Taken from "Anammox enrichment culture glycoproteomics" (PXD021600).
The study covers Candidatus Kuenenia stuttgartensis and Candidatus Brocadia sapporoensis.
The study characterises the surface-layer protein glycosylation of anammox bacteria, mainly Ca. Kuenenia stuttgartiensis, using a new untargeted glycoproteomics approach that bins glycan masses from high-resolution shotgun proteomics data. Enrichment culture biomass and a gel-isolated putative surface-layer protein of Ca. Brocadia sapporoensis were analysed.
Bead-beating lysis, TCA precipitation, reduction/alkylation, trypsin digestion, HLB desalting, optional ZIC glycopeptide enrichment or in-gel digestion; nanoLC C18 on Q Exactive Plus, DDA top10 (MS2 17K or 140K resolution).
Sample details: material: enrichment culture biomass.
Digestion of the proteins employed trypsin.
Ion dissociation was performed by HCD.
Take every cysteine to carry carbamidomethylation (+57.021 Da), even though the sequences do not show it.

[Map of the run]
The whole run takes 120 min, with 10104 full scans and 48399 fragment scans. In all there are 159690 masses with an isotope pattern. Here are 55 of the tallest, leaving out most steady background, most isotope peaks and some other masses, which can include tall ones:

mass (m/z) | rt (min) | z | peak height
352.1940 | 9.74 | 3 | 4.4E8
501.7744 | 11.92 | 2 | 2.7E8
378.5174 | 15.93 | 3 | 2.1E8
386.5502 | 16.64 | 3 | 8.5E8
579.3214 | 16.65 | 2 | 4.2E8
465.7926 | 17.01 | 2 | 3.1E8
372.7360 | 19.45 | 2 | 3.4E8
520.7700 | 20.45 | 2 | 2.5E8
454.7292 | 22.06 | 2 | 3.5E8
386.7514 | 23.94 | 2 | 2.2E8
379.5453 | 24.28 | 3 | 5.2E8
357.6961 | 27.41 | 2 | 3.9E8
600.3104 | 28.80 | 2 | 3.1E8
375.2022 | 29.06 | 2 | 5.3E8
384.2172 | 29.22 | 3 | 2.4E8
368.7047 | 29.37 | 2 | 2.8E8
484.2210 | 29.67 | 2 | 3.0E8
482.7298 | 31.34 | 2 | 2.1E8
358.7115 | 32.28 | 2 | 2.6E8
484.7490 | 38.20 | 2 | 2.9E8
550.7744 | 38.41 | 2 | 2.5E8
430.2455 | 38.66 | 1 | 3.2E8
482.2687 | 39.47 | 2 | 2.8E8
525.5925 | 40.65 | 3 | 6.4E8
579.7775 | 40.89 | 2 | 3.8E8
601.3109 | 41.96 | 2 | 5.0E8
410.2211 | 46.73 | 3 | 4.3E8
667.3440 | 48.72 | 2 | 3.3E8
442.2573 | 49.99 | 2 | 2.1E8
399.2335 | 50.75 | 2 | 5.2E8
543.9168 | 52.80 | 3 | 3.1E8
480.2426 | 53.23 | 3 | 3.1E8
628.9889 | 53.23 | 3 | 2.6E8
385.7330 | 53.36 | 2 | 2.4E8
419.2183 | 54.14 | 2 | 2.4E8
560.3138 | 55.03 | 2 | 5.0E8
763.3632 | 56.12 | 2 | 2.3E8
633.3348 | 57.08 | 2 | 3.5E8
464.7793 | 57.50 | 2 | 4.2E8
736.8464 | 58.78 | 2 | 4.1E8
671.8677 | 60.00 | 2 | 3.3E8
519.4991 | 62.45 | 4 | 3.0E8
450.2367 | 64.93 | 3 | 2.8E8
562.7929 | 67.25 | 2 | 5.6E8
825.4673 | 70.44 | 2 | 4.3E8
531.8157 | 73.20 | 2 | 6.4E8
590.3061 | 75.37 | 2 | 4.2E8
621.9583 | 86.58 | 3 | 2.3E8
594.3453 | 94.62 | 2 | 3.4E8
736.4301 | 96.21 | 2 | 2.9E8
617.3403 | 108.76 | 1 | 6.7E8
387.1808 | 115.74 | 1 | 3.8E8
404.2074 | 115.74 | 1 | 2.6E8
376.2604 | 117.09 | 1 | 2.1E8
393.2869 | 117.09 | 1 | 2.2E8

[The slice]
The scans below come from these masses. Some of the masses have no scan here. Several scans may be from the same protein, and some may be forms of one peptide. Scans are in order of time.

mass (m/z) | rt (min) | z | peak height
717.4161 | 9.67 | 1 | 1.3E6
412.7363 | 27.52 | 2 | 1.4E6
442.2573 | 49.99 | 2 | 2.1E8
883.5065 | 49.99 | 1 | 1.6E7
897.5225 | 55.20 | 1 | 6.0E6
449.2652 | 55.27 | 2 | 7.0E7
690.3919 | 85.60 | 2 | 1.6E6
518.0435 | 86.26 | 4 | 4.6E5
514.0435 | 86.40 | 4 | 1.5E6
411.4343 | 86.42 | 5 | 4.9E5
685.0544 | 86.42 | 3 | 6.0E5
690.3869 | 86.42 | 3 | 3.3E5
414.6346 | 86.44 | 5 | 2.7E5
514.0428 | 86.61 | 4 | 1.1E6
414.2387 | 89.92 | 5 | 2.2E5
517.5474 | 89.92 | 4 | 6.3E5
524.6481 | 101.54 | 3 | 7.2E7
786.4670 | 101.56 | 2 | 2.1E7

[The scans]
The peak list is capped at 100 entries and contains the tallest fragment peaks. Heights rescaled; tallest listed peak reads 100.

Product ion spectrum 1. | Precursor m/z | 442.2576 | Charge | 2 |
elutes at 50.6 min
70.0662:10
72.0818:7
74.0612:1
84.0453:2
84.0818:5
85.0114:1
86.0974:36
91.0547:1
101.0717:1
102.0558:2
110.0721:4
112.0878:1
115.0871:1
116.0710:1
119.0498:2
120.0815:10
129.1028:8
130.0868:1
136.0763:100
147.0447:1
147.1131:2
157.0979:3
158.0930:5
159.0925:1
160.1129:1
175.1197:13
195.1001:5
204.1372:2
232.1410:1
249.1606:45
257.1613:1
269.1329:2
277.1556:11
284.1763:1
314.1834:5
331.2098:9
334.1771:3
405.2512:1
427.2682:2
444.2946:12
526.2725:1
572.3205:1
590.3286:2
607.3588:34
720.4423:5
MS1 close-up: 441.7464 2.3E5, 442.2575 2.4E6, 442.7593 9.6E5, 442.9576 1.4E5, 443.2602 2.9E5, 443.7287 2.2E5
Ranking:
- YLYIGVR, 0.99
Source protein: Hydrazine synthase subunit beta (kuste2859, Q1Q0T4, Kuenenia stuttgartiensis)
Labelled peaks: imm(V) = 72.08, imm(L/I) = 86.10, imm(R-NH3) = 112.09, internal GV-CO = 129.10, imm(Y) = 136.08, internal GV = 157.10, y(1)-NH3 = 158.09, y(1) = 175.12, a(2) = 249.16, y(2)-NH3 = 257.16, b(2) = 277.16, y(3)-NH3 = 314.18, y(3) = 331.21, internal YIG = 334.18, y(4)-NH3 = 427.27, y(4) = 444.29, y(5)-NH3 = 590.33, y(5) = 607.36, y(6) = 720.44

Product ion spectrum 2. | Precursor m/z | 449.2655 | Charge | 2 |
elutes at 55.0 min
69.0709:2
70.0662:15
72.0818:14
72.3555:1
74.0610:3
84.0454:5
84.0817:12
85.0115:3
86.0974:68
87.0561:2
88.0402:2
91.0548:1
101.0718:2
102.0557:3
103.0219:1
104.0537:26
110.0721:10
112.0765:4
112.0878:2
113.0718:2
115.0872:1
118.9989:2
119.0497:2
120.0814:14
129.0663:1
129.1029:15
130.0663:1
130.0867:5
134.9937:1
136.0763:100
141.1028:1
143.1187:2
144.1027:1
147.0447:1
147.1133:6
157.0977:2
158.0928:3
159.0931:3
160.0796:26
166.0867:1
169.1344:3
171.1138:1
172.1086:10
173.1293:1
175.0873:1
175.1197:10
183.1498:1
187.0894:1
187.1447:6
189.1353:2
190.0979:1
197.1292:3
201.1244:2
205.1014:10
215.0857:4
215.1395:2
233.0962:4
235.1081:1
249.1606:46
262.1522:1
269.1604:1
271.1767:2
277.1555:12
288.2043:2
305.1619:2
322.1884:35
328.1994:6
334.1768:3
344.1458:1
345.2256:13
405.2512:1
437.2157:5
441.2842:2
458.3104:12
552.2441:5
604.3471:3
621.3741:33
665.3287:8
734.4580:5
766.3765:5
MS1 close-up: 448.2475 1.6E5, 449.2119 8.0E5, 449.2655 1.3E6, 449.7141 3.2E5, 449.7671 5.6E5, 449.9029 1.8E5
Compared with scan 1, this peptide measures about 14.02 Da heavier. Shared peaks include scan 1's b(2). Moved by the same mass: scan 1's y(1) to 189.14, y(3) to 345.23, y(4) to 458.31, y(5) to 621.37, y(6) to 734.46.
Ranking:
- YLYIGVR(me), 0.85
Source protein: Hydrazine synthase subunit beta (kuste2859, Q1Q0T4, Kuenenia stuttgartiensis)
Labelled peaks: imm(V) = 72.08, imm(L/I) = 86.10, internal GV-CO = 129.10, imm(Y) = 136.08, internal IG-CO = 143.12, internal GV = 157.10, internal IG = 171.11, y(1)-NH3 = 172.11, y(1) = 189.14, a(2) = 249.16, y(2)-NH3 = 271.18, b(2) = 277.16, y(2) = 288.20, y(3)-NH3 = 328.20, internal YIG = 334.18, y(3) = 345.23, y(4)-NH3 = 441.28, y(4) = 458.31, y(5)-NH3 = 604.35, y(5) = 621.37, y(6) = 734.46

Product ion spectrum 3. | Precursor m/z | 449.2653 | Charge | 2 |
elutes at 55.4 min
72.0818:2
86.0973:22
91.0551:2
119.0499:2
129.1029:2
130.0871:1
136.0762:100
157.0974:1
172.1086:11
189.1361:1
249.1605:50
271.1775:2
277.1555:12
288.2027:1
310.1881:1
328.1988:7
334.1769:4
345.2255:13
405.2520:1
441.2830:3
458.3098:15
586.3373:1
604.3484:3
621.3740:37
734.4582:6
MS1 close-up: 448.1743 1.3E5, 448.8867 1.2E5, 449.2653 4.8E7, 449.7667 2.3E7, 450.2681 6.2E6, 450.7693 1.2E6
Same precursor as scan 2 and at about the same time. Recurring here: that scan's b(2), y(1), y(2), y(3), y(4), y(5) and y(6).
Ranking:
- YLYIGVR(me), 0.90
Source protein: Hydrazine synthase subunit beta (kuste2859, Q1Q0T4, Kuenenia stuttgartiensis)
Labelled peaks: imm(V) = 72.08, imm(L/I) = 86.10, internal GV-CO = 129.10, imm(Y) = 136.08, internal GV = 157.10, y(1)-NH3 = 172.11, y(1) = 189.14, a(2) = 249.16, y(2)-NH3 = 271.18, b(2) = 277.16, y(2) = 288.20, y(3)-NH3 = 328.20, internal YIG = 334.18, y(3) = 345.23, y(4)-NH3 = 441.28, y(4) = 458.31, y(5)-NH3 = 604.35, y(5) = 621.37, y(6) = 734.46

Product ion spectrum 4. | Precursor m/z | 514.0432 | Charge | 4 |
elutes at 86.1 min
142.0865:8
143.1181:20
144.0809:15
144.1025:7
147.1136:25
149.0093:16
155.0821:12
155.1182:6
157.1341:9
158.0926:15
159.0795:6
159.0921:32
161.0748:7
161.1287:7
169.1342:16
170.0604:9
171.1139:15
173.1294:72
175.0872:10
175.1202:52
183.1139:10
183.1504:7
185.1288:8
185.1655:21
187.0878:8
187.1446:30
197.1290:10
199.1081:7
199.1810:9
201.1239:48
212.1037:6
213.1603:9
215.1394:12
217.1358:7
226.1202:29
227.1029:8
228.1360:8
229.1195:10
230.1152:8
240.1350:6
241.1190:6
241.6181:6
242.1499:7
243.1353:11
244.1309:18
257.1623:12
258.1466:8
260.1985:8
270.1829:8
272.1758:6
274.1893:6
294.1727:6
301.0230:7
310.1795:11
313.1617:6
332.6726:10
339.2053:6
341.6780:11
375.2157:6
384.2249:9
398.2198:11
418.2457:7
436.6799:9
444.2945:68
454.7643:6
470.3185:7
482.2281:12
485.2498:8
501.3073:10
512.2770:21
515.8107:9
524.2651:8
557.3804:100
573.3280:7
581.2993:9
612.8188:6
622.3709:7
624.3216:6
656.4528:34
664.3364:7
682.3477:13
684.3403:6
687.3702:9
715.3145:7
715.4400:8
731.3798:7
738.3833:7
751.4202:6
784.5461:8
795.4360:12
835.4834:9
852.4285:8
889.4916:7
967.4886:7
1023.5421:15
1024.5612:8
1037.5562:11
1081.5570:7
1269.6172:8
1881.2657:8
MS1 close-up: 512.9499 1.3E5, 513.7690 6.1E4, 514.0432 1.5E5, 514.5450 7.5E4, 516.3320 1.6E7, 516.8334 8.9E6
Ranking:
- GMHRVTILDMDKVLGLVR, 0.99
Source protein: Hydrazine synthase subunit beta (kuste2859, Q1Q0T4, Kuenenia stuttgartiensis)
Labelled peaks: y(1)-NH3 = 158.09, a(2) = 161.07, y(1) = 175.12, b(4) 2+ = 241.62, y(2)-NH3 = 257.16, internal VLG = 270.18, y(2) = 274.19, b(6)-H2O 2+ = 332.67, b(6) 2+ = 341.68, b(7) 2+ = 398.22, y(4) = 444.29, b(8) 2+ = 454.76, b(4) = 482.23, b(9) 2+ = 512.28, y(9) 2+ = 515.81, y(5) = 557.38, y(10) 2+ = 573.33, b(5) = 581.30, y(16) 3+ = 622.37, y(6) = 656.45, b(6)-H2O = 664.34, b(6) = 682.35, y(7) = 784.55, b(7) = 795.44, b(9) = 1023.54, b(11) = 1269.62

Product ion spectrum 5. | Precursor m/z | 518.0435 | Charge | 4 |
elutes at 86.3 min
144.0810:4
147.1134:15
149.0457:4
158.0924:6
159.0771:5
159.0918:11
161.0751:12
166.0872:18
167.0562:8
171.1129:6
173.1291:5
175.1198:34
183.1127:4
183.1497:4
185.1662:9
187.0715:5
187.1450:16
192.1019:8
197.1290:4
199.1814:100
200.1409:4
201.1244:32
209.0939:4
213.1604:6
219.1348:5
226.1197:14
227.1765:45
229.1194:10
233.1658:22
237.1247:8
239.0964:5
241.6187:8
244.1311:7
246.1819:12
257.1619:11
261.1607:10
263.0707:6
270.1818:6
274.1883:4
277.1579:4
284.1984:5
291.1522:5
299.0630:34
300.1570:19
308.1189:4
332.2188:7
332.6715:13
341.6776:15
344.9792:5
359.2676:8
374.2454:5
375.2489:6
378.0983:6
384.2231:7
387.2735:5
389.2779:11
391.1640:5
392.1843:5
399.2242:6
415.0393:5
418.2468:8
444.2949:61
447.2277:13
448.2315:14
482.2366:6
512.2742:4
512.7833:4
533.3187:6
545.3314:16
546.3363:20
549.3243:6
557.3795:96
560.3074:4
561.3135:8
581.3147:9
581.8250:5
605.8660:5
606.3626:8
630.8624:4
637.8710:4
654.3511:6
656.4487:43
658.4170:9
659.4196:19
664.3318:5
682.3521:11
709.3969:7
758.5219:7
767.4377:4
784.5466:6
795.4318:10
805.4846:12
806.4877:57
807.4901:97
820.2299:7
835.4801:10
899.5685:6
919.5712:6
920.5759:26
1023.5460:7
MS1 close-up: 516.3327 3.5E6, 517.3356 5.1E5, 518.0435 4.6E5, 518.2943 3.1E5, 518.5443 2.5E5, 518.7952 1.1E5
Compared with scan 4, the neutral mass is about 16.00 Da heavier. Recurring here: scan 4's b(9), b(9) 2+, y(1), y(2), y(4), y(5), y(6) and y(7). Moved by the same mass, divided by the ion's charge: scan 4's y(10) 2+ to 581.31.
Ranking:
- GMHRVTILDM(ox)DKVLGLVR, 0.99
Source protein: Hydrazine synthase subunit beta (kuste2859, Q1Q0T4, Kuenenia stuttgartiensis)
Labelled peaks: y(1)-NH3 = 158.09, a(2) = 161.08, y(1) = 175.12, b(4) 2+ = 241.62, y(2)-NH3 = 257.16, internal VLG = 270.18, y(2) = 274.19, internal LGL = 284.20, b(5) 2+ = 291.15, b(3)-H2O = 308.12, b(6)-H2O 2+ = 332.67, b(6) 2+ = 341.68, internal DM(ox)D = 378.10, y(3) = 387.27, internal M(ox)DK = 391.16, y(4) = 444.29, b(4) = 482.24, b(9) 2+ = 512.27, y(10)-CH4SO 2+ = 549.32, y(5) = 557.38, y(10) 2+ = 581.31, y(11)-CH4SO 2+ = 605.87, y(11) 2+ = 637.87, a(6) = 654.35, y(6) = 656.45, b(6)-H2O = 664.33, b(6) = 682.35, a(7) = 767.44, y(7) = 784.55, b(7) = 795.43, y(8) = 899.57, b(9) = 1023.55

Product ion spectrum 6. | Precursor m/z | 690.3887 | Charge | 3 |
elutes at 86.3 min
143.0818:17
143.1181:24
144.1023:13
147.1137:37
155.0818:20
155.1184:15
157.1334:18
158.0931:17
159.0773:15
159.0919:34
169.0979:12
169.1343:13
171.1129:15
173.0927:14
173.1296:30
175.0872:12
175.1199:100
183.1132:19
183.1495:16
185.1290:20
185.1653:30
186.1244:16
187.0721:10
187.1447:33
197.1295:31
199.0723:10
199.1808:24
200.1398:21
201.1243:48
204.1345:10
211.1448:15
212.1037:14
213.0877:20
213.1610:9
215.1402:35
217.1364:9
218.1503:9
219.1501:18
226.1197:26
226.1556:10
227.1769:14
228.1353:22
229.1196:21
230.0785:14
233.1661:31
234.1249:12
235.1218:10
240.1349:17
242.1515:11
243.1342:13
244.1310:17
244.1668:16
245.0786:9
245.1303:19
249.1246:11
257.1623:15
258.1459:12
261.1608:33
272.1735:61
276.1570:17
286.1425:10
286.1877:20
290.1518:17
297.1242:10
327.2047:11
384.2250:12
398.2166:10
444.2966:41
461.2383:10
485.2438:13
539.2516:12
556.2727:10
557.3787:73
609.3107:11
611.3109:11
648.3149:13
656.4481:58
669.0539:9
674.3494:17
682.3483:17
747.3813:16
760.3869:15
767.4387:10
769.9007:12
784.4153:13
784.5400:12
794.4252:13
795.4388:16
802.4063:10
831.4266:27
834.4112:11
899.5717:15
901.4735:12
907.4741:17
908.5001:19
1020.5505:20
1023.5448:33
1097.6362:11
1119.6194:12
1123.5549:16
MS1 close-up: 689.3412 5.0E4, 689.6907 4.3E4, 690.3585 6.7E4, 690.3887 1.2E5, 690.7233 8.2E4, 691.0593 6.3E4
Same neutral mass as scan 5, in a different charge state and at about the same time. Recurring here: scan 5's b(7), b(9), y(1), y(4), y(5), y(6), y(7) and y(8).
Ranking:
- GMHRVTILDM(ox)DKVLGLVR, 0.99
Source protein: Hydrazine synthase subunit beta (kuste2859, Q1Q0T4, Kuenenia stuttgartiensis)
Labelled peaks: y(1)-NH3 = 158.09, y(1) = 175.12, y(2)-NH3 = 257.16, b(7) 2+ = 398.22, y(4) = 444.30, y(5) = 557.38, y(6) = 656.45, precursor-CH4SO 3+ = 669.05, b(6) = 682.35, a(7) = 767.44, y(7) = 784.54, b(7) = 795.44, y(8) = 899.57, b(9) = 1023.54, y(10)-CH4SO = 1097.64

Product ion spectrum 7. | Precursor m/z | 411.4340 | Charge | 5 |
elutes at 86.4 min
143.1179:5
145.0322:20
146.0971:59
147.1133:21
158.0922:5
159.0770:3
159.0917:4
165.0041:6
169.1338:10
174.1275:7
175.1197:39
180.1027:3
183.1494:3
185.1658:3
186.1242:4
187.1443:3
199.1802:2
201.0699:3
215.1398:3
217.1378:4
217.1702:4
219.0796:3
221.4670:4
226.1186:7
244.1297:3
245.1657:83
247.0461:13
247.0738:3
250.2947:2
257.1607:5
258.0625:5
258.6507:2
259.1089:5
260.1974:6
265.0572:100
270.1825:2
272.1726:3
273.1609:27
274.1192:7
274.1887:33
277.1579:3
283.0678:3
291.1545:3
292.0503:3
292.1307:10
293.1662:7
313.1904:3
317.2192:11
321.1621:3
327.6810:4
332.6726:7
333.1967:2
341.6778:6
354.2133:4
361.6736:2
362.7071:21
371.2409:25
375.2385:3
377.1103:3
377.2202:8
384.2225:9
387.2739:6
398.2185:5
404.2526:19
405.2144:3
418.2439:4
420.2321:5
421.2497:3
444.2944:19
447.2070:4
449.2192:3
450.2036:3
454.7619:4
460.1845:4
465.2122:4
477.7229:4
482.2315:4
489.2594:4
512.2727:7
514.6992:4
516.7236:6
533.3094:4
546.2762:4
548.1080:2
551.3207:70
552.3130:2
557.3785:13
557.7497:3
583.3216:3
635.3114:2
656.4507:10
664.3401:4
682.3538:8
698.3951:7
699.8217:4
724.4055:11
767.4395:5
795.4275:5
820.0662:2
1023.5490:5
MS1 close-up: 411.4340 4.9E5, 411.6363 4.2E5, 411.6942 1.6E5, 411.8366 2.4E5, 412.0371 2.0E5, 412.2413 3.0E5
Same neutral mass as scan 4, at another charge and at about the same time. Shared peaks include scan 4's b(8) 2+, b(9), b(9) 2+, y(1), y(2), y(4), y(5) and y(6).
Ranking:
- GMHRVTILDMDKVLGLVR, 0.99
Source protein: Hydrazine synthase subunit beta (kuste2859, Q1Q0T4, Kuenenia stuttgartiensis)
Labelled peaks: y(1)-NH3 = 158.09, y(1) = 175.12, y(2)-NH3 = 257.16, internal VLG = 270.18, y(2) = 274.19, b(5) 2+ = 291.15, b(6)-H2O 2+ = 332.67, b(6) 2+ = 341.68, y(3) = 387.27, b(7) 2+ = 398.22, y(4) = 444.29, b(8) 2+ = 454.76, b(4) = 482.23, b(9) 2+ = 512.27, y(5) = 557.38, b(11) 2+ = 635.31, y(6) = 656.45, b(6)-H2O = 664.34, b(6) = 682.35, a(7) = 767.44, b(7) = 795.43, b(9) = 1023.55

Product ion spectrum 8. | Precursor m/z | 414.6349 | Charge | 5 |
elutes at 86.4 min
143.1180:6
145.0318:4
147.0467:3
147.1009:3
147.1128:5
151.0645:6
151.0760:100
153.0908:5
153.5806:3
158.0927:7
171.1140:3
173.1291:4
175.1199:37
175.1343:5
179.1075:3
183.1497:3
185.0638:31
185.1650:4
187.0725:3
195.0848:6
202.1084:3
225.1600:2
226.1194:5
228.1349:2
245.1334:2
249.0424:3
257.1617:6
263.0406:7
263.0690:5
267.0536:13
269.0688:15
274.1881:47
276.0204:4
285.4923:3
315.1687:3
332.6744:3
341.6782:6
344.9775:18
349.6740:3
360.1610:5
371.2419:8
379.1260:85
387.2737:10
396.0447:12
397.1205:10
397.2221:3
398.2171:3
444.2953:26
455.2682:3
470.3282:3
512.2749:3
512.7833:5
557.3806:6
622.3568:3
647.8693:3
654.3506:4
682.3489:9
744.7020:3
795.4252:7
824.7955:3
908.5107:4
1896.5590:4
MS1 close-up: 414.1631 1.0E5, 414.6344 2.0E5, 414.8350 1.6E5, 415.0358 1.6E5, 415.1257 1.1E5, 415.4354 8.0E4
Same neutral mass as scan 6, in a different charge state and at about the same time. Shared peaks include that scan's b(6), b(7) 2+, y(1), y(4) and y(5).
Ranking:
- GMHRVTILDM(ox)DKVLGLVR, 0.99
Source protein: Hydrazine synthase subunit beta (kuste2859, Q1Q0T4, Kuenenia stuttgartiensis)
Labelled peaks: y(1)-NH3 = 158.09, y(1) = 175.12, y(2)-NH3 = 257.16, y(2) = 274.19, b(6)-H2O 2+ = 332.67, b(6) 2+ = 341.68, y(3) = 387.27, b(7) 2+ = 398.22, y(4) = 444.30, b(9) 2+ = 512.27, y(5) = 557.38, a(6) = 654.35, b(6) = 682.35, b(8) = 908.51

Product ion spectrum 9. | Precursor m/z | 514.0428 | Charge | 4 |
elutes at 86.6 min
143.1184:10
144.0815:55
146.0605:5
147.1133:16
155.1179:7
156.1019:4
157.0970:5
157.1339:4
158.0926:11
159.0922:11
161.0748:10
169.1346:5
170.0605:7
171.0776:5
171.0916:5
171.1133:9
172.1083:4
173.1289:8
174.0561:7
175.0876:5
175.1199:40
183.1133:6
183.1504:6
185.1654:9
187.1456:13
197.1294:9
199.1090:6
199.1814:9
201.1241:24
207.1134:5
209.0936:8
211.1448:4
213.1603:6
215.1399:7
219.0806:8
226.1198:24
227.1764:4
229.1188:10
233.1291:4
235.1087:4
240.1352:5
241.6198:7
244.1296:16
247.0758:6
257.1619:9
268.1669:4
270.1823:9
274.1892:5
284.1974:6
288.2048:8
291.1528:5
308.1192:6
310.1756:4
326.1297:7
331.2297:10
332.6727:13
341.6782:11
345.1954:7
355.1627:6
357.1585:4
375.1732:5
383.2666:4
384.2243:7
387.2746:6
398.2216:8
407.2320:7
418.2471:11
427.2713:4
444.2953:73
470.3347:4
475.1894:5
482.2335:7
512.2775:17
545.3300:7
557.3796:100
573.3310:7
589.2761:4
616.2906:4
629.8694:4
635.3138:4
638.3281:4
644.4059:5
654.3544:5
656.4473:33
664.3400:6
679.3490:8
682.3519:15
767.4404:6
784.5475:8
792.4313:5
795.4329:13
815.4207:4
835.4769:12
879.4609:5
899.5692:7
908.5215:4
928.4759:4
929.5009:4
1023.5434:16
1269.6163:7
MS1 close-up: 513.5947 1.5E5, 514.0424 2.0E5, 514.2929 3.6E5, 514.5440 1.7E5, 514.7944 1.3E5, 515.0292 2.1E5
Same precursor as scan 4 and at about the same time. Shared peaks include scan 4's b(11), y(1), y(2), y(4), y(5), y(6), y(7) and y(10) 2+.
Ranking:
- GMHRVTILDMDKVLGLVR, 0.99
Source protein: Hydrazine synthase subunit beta (kuste2859, Q1Q0T4, Kuenenia stuttgartiensis)
Labelled peaks: internal LG-CO = 143.12, y(1)-NH3 = 158.09, a(2) = 161.07, internal LG = 171.11, internal VT-CO = 173.13, y(1) = 175.12, internal VT-H2O = 183.11, internal VL-CO = 185.17, internal TI-CO = 187.15, internal TI-H2O = 197.13, internal IL-CO = 199.18, internal VT = 201.12, internal VL = 213.16, internal TI = 215.14, internal DM-CO = 219.08, internal IL = 227.18, internal LD = 229.12, b(4) 2+ = 241.62, internal DK = 244.13, internal DM = 247.08, y(2)-NH3 = 257.16, internal VLG = 270.18, y(2) = 274.19, internal LGL = 284.20, b(5) 2+ = 291.15, b(3)-H2O = 308.12, b(3) = 326.13, b(6)-H2O 2+ = 332.67, b(6) 2+ = 341.68, internal MDK = 375.17, internal VLGL = 383.27, y(3) = 387.27, b(7) 2+ = 398.22, y(4)-NH3 = 427.27, y(4) = 444.30, internal LDMD = 475.19, b(4) = 482.23, b(9) 2+ = 512.28, y(5) = 557.38, y(10) 2+ = 573.33, y(11) 2+ = 629.87, b(11) 2+ = 635.31, a(6) = 654.35, y(6) = 656.45, b(6)-H2O = 664.34, b(6) = 682.35, a(7) = 767.44, y(7) = 784.55, b(7) = 795.43, y(8) = 899.57, b(8) = 908.52, b(9) = 1023.54, b(11) = 1269.62

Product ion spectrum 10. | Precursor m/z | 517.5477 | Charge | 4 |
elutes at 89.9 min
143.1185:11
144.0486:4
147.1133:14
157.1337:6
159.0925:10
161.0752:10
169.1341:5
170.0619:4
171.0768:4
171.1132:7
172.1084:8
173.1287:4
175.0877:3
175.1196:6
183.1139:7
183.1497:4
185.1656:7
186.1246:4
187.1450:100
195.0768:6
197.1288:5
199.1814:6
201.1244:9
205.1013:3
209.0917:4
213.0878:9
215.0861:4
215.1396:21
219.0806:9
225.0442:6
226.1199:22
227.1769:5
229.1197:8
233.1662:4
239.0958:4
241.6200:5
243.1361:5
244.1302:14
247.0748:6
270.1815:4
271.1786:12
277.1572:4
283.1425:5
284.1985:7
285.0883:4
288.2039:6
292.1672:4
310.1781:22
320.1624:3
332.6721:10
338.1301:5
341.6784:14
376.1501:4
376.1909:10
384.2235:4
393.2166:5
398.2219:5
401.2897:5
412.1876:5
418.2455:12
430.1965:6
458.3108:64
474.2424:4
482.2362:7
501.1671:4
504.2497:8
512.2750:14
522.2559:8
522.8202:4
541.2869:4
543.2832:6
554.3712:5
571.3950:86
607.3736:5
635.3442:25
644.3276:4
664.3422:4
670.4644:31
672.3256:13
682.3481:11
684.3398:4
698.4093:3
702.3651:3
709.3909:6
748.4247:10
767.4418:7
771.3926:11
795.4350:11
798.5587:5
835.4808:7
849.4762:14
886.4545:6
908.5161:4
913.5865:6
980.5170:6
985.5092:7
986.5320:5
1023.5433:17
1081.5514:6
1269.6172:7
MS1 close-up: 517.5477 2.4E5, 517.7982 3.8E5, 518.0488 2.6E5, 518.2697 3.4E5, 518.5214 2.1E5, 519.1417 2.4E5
Against scan 4, this peptide measures about 14.02 Da heavier. Shared peaks include scan 4's b(4) 2+, b(6), b(6) 2+, b(7), b(7) 2+, b(9), b(9) 2+ and b(11). Moved by the same mass: scan 4's y(2) to 288.20, y(4) to 458.31, y(5) to 571.40, y(6) to 670.46, y(7) to 798.56.
Ranking:
- GMHRVTILDMDKVLGLVR(me), 0.85
Source protein: Hydrazine synthase subunit beta (kuste2859, Q1Q0T4, Kuenenia stuttgartiensis)
Labelled peaks: a(2) = 161.08, y(1)-NH3 = 172.11, b(4) 2+ = 241.62, internal VLG = 270.18, y(2)-NH3 = 271.18, internal LGL = 284.20, y(2) = 288.20, b(6)-H2O 2+ = 332.67, b(6) 2+ = 341.68, b(7) 2+ = 398.22, y(3) = 401.29, y(4) = 458.31, internal MDKV = 474.24, b(4) = 482.24, b(9) 2+ = 512.28, y(9) 2+ = 522.82, y(5)-NH3 = 554.37, y(5) = 571.40, b(6)-H2O = 664.34, y(6) = 670.46, b(6) = 682.35, a(7) = 767.44, b(7) = 795.44, y(7) = 798.56, b(8) = 908.52, y(8) = 913.59, b(9) = 1023.54, b(11) = 1269.62

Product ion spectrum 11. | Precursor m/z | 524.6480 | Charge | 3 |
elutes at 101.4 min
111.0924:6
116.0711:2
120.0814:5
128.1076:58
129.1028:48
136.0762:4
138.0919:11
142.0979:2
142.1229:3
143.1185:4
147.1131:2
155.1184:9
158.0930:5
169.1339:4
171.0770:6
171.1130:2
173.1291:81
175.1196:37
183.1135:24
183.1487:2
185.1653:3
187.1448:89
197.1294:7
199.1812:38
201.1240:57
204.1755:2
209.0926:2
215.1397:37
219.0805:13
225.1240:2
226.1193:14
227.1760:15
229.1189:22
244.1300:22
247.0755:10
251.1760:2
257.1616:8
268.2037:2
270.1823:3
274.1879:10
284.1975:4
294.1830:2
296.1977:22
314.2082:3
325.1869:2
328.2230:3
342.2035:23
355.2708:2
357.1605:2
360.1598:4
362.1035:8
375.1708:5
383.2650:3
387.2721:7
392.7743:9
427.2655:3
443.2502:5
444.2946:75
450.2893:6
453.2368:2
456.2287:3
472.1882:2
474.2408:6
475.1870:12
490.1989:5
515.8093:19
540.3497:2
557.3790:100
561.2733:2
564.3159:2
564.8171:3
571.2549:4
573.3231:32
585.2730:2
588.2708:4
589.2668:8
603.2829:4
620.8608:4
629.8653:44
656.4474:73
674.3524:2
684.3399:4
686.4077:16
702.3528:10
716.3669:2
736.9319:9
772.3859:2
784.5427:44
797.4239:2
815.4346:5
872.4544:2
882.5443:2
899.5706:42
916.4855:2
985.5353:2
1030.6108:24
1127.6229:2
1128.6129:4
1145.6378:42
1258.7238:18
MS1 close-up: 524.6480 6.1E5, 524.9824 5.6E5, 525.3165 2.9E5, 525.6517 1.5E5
Against scan 7, the neutral mass is about 481.21 Da lighter. Recurring here: scan 7's y(1), y(2), y(3), y(4), y(5) and y(6). Shifted by that mass: that scan's b(7) to 314.21 (b(3) here).
Ranking:
- VTILDMDKVLGLVR, 0.99
Source protein: Hydrazine synthase subunit beta (kuste2859, Q1Q0T4, Kuenenia stuttgartiensis)
Labelled peaks: internal LG-CO = 143.12, y(1)-NH3 = 158.09, internal LG = 171.11, a(2) = 173.13, y(1) = 175.12, b(2)-H2O = 183.11, internal TI-CO = 187.14, internal TI-H2O = 197.13, internal IL-CO = 199.18, b(2) = 201.12, internal TI = 215.14, internal DM-CO = 219.08, internal IL = 227.18, internal LD = 229.12, internal DK = 244.13, internal DM = 247.08, y(2)-NH3 = 257.16, internal VLG = 270.18, y(2) = 274.19, internal LGL = 284.20, b(3)-H2O = 296.20, b(3) = 314.21, internal TIL = 328.22, internal ILD = 342.20, internal LDM = 360.16, internal DMD = 362.10, internal MDK = 375.17, internal VLGL = 383.27, y(3) = 387.27, y(7) 2+ = 392.77, y(4)-NH3 = 427.27, internal TILD = 443.25, y(4) = 444.29, y(8) 2+ = 450.29, internal MDKV = 474.24, internal LDMD = 475.19, internal DMDK = 490.20, y(9) 2+ = 515.81, y(5)-NH3 = 540.35, y(5) = 557.38, y(10)-H2O 2+ = 564.32, b(10) 2+ = 564.82, y(10) 2+ = 573.32, y(11)-H2O 2+ = 620.86, y(11) 2+ = 629.87, y(6) = 656.45, y(12) 2+ = 686.41, y(13) 2+ = 736.93, y(7) = 784.54, y(8)-NH3 = 882.54, y(8) = 899.57, b(8) = 916.49, y(9) = 1030.61, y(10)-H2O = 1127.62, y(10) = 1145.64, y(11) = 1258.72

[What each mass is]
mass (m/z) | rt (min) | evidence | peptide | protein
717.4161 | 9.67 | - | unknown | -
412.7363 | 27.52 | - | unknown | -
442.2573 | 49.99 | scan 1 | YLYIGVR | kuste2859
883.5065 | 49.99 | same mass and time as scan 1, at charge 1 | YLYIGVR | kuste2859
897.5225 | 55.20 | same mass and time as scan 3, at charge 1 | YLYIGVR(me) | kuste2859
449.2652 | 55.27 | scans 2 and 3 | YLYIGVR(me) | kuste2859
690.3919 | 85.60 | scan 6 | GMHRVTILDM(ox)DKVLGLVR | kuste2859
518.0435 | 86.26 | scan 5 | GMHRVTILDM(ox)DKVLGLVR | kuste2859
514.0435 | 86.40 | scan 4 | GMHRVTILDMDKVLGLVR | kuste2859
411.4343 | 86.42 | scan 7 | GMHRVTILDMDKVLGLVR | kuste2859
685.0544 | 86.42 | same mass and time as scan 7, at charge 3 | GMHRVTILDMDKVLGLVR | kuste2859
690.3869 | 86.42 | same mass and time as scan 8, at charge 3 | GMHRVTILDM(ox)DKVLGLVR | kuste2859
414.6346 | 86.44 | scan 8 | GMHRVTILDM(ox)DKVLGLVR | kuste2859
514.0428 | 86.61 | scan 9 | GMHRVTILDMDKVLGLVR | kuste2859
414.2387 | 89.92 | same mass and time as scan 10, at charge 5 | GMHRVTILDMDKVLGLVR(me) | kuste2859
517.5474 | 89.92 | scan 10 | GMHRVTILDMDKVLGLVR(me) | kuste2859
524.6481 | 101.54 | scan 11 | VTILDMDKVLGLVR | kuste2859
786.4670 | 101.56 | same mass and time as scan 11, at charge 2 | VTILDMDKVLGLVR | kuste2859

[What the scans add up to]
- Scans 1, 2, 3, 4, 5, 6, 7, 8, 9, 10 and 11: 3 peptides of Hydrazine synthase subunit beta (kuste2859, Q1Q0T4, Kuenenia stuttgartiensis). These scans cover residues 301-325 of its 386 residues.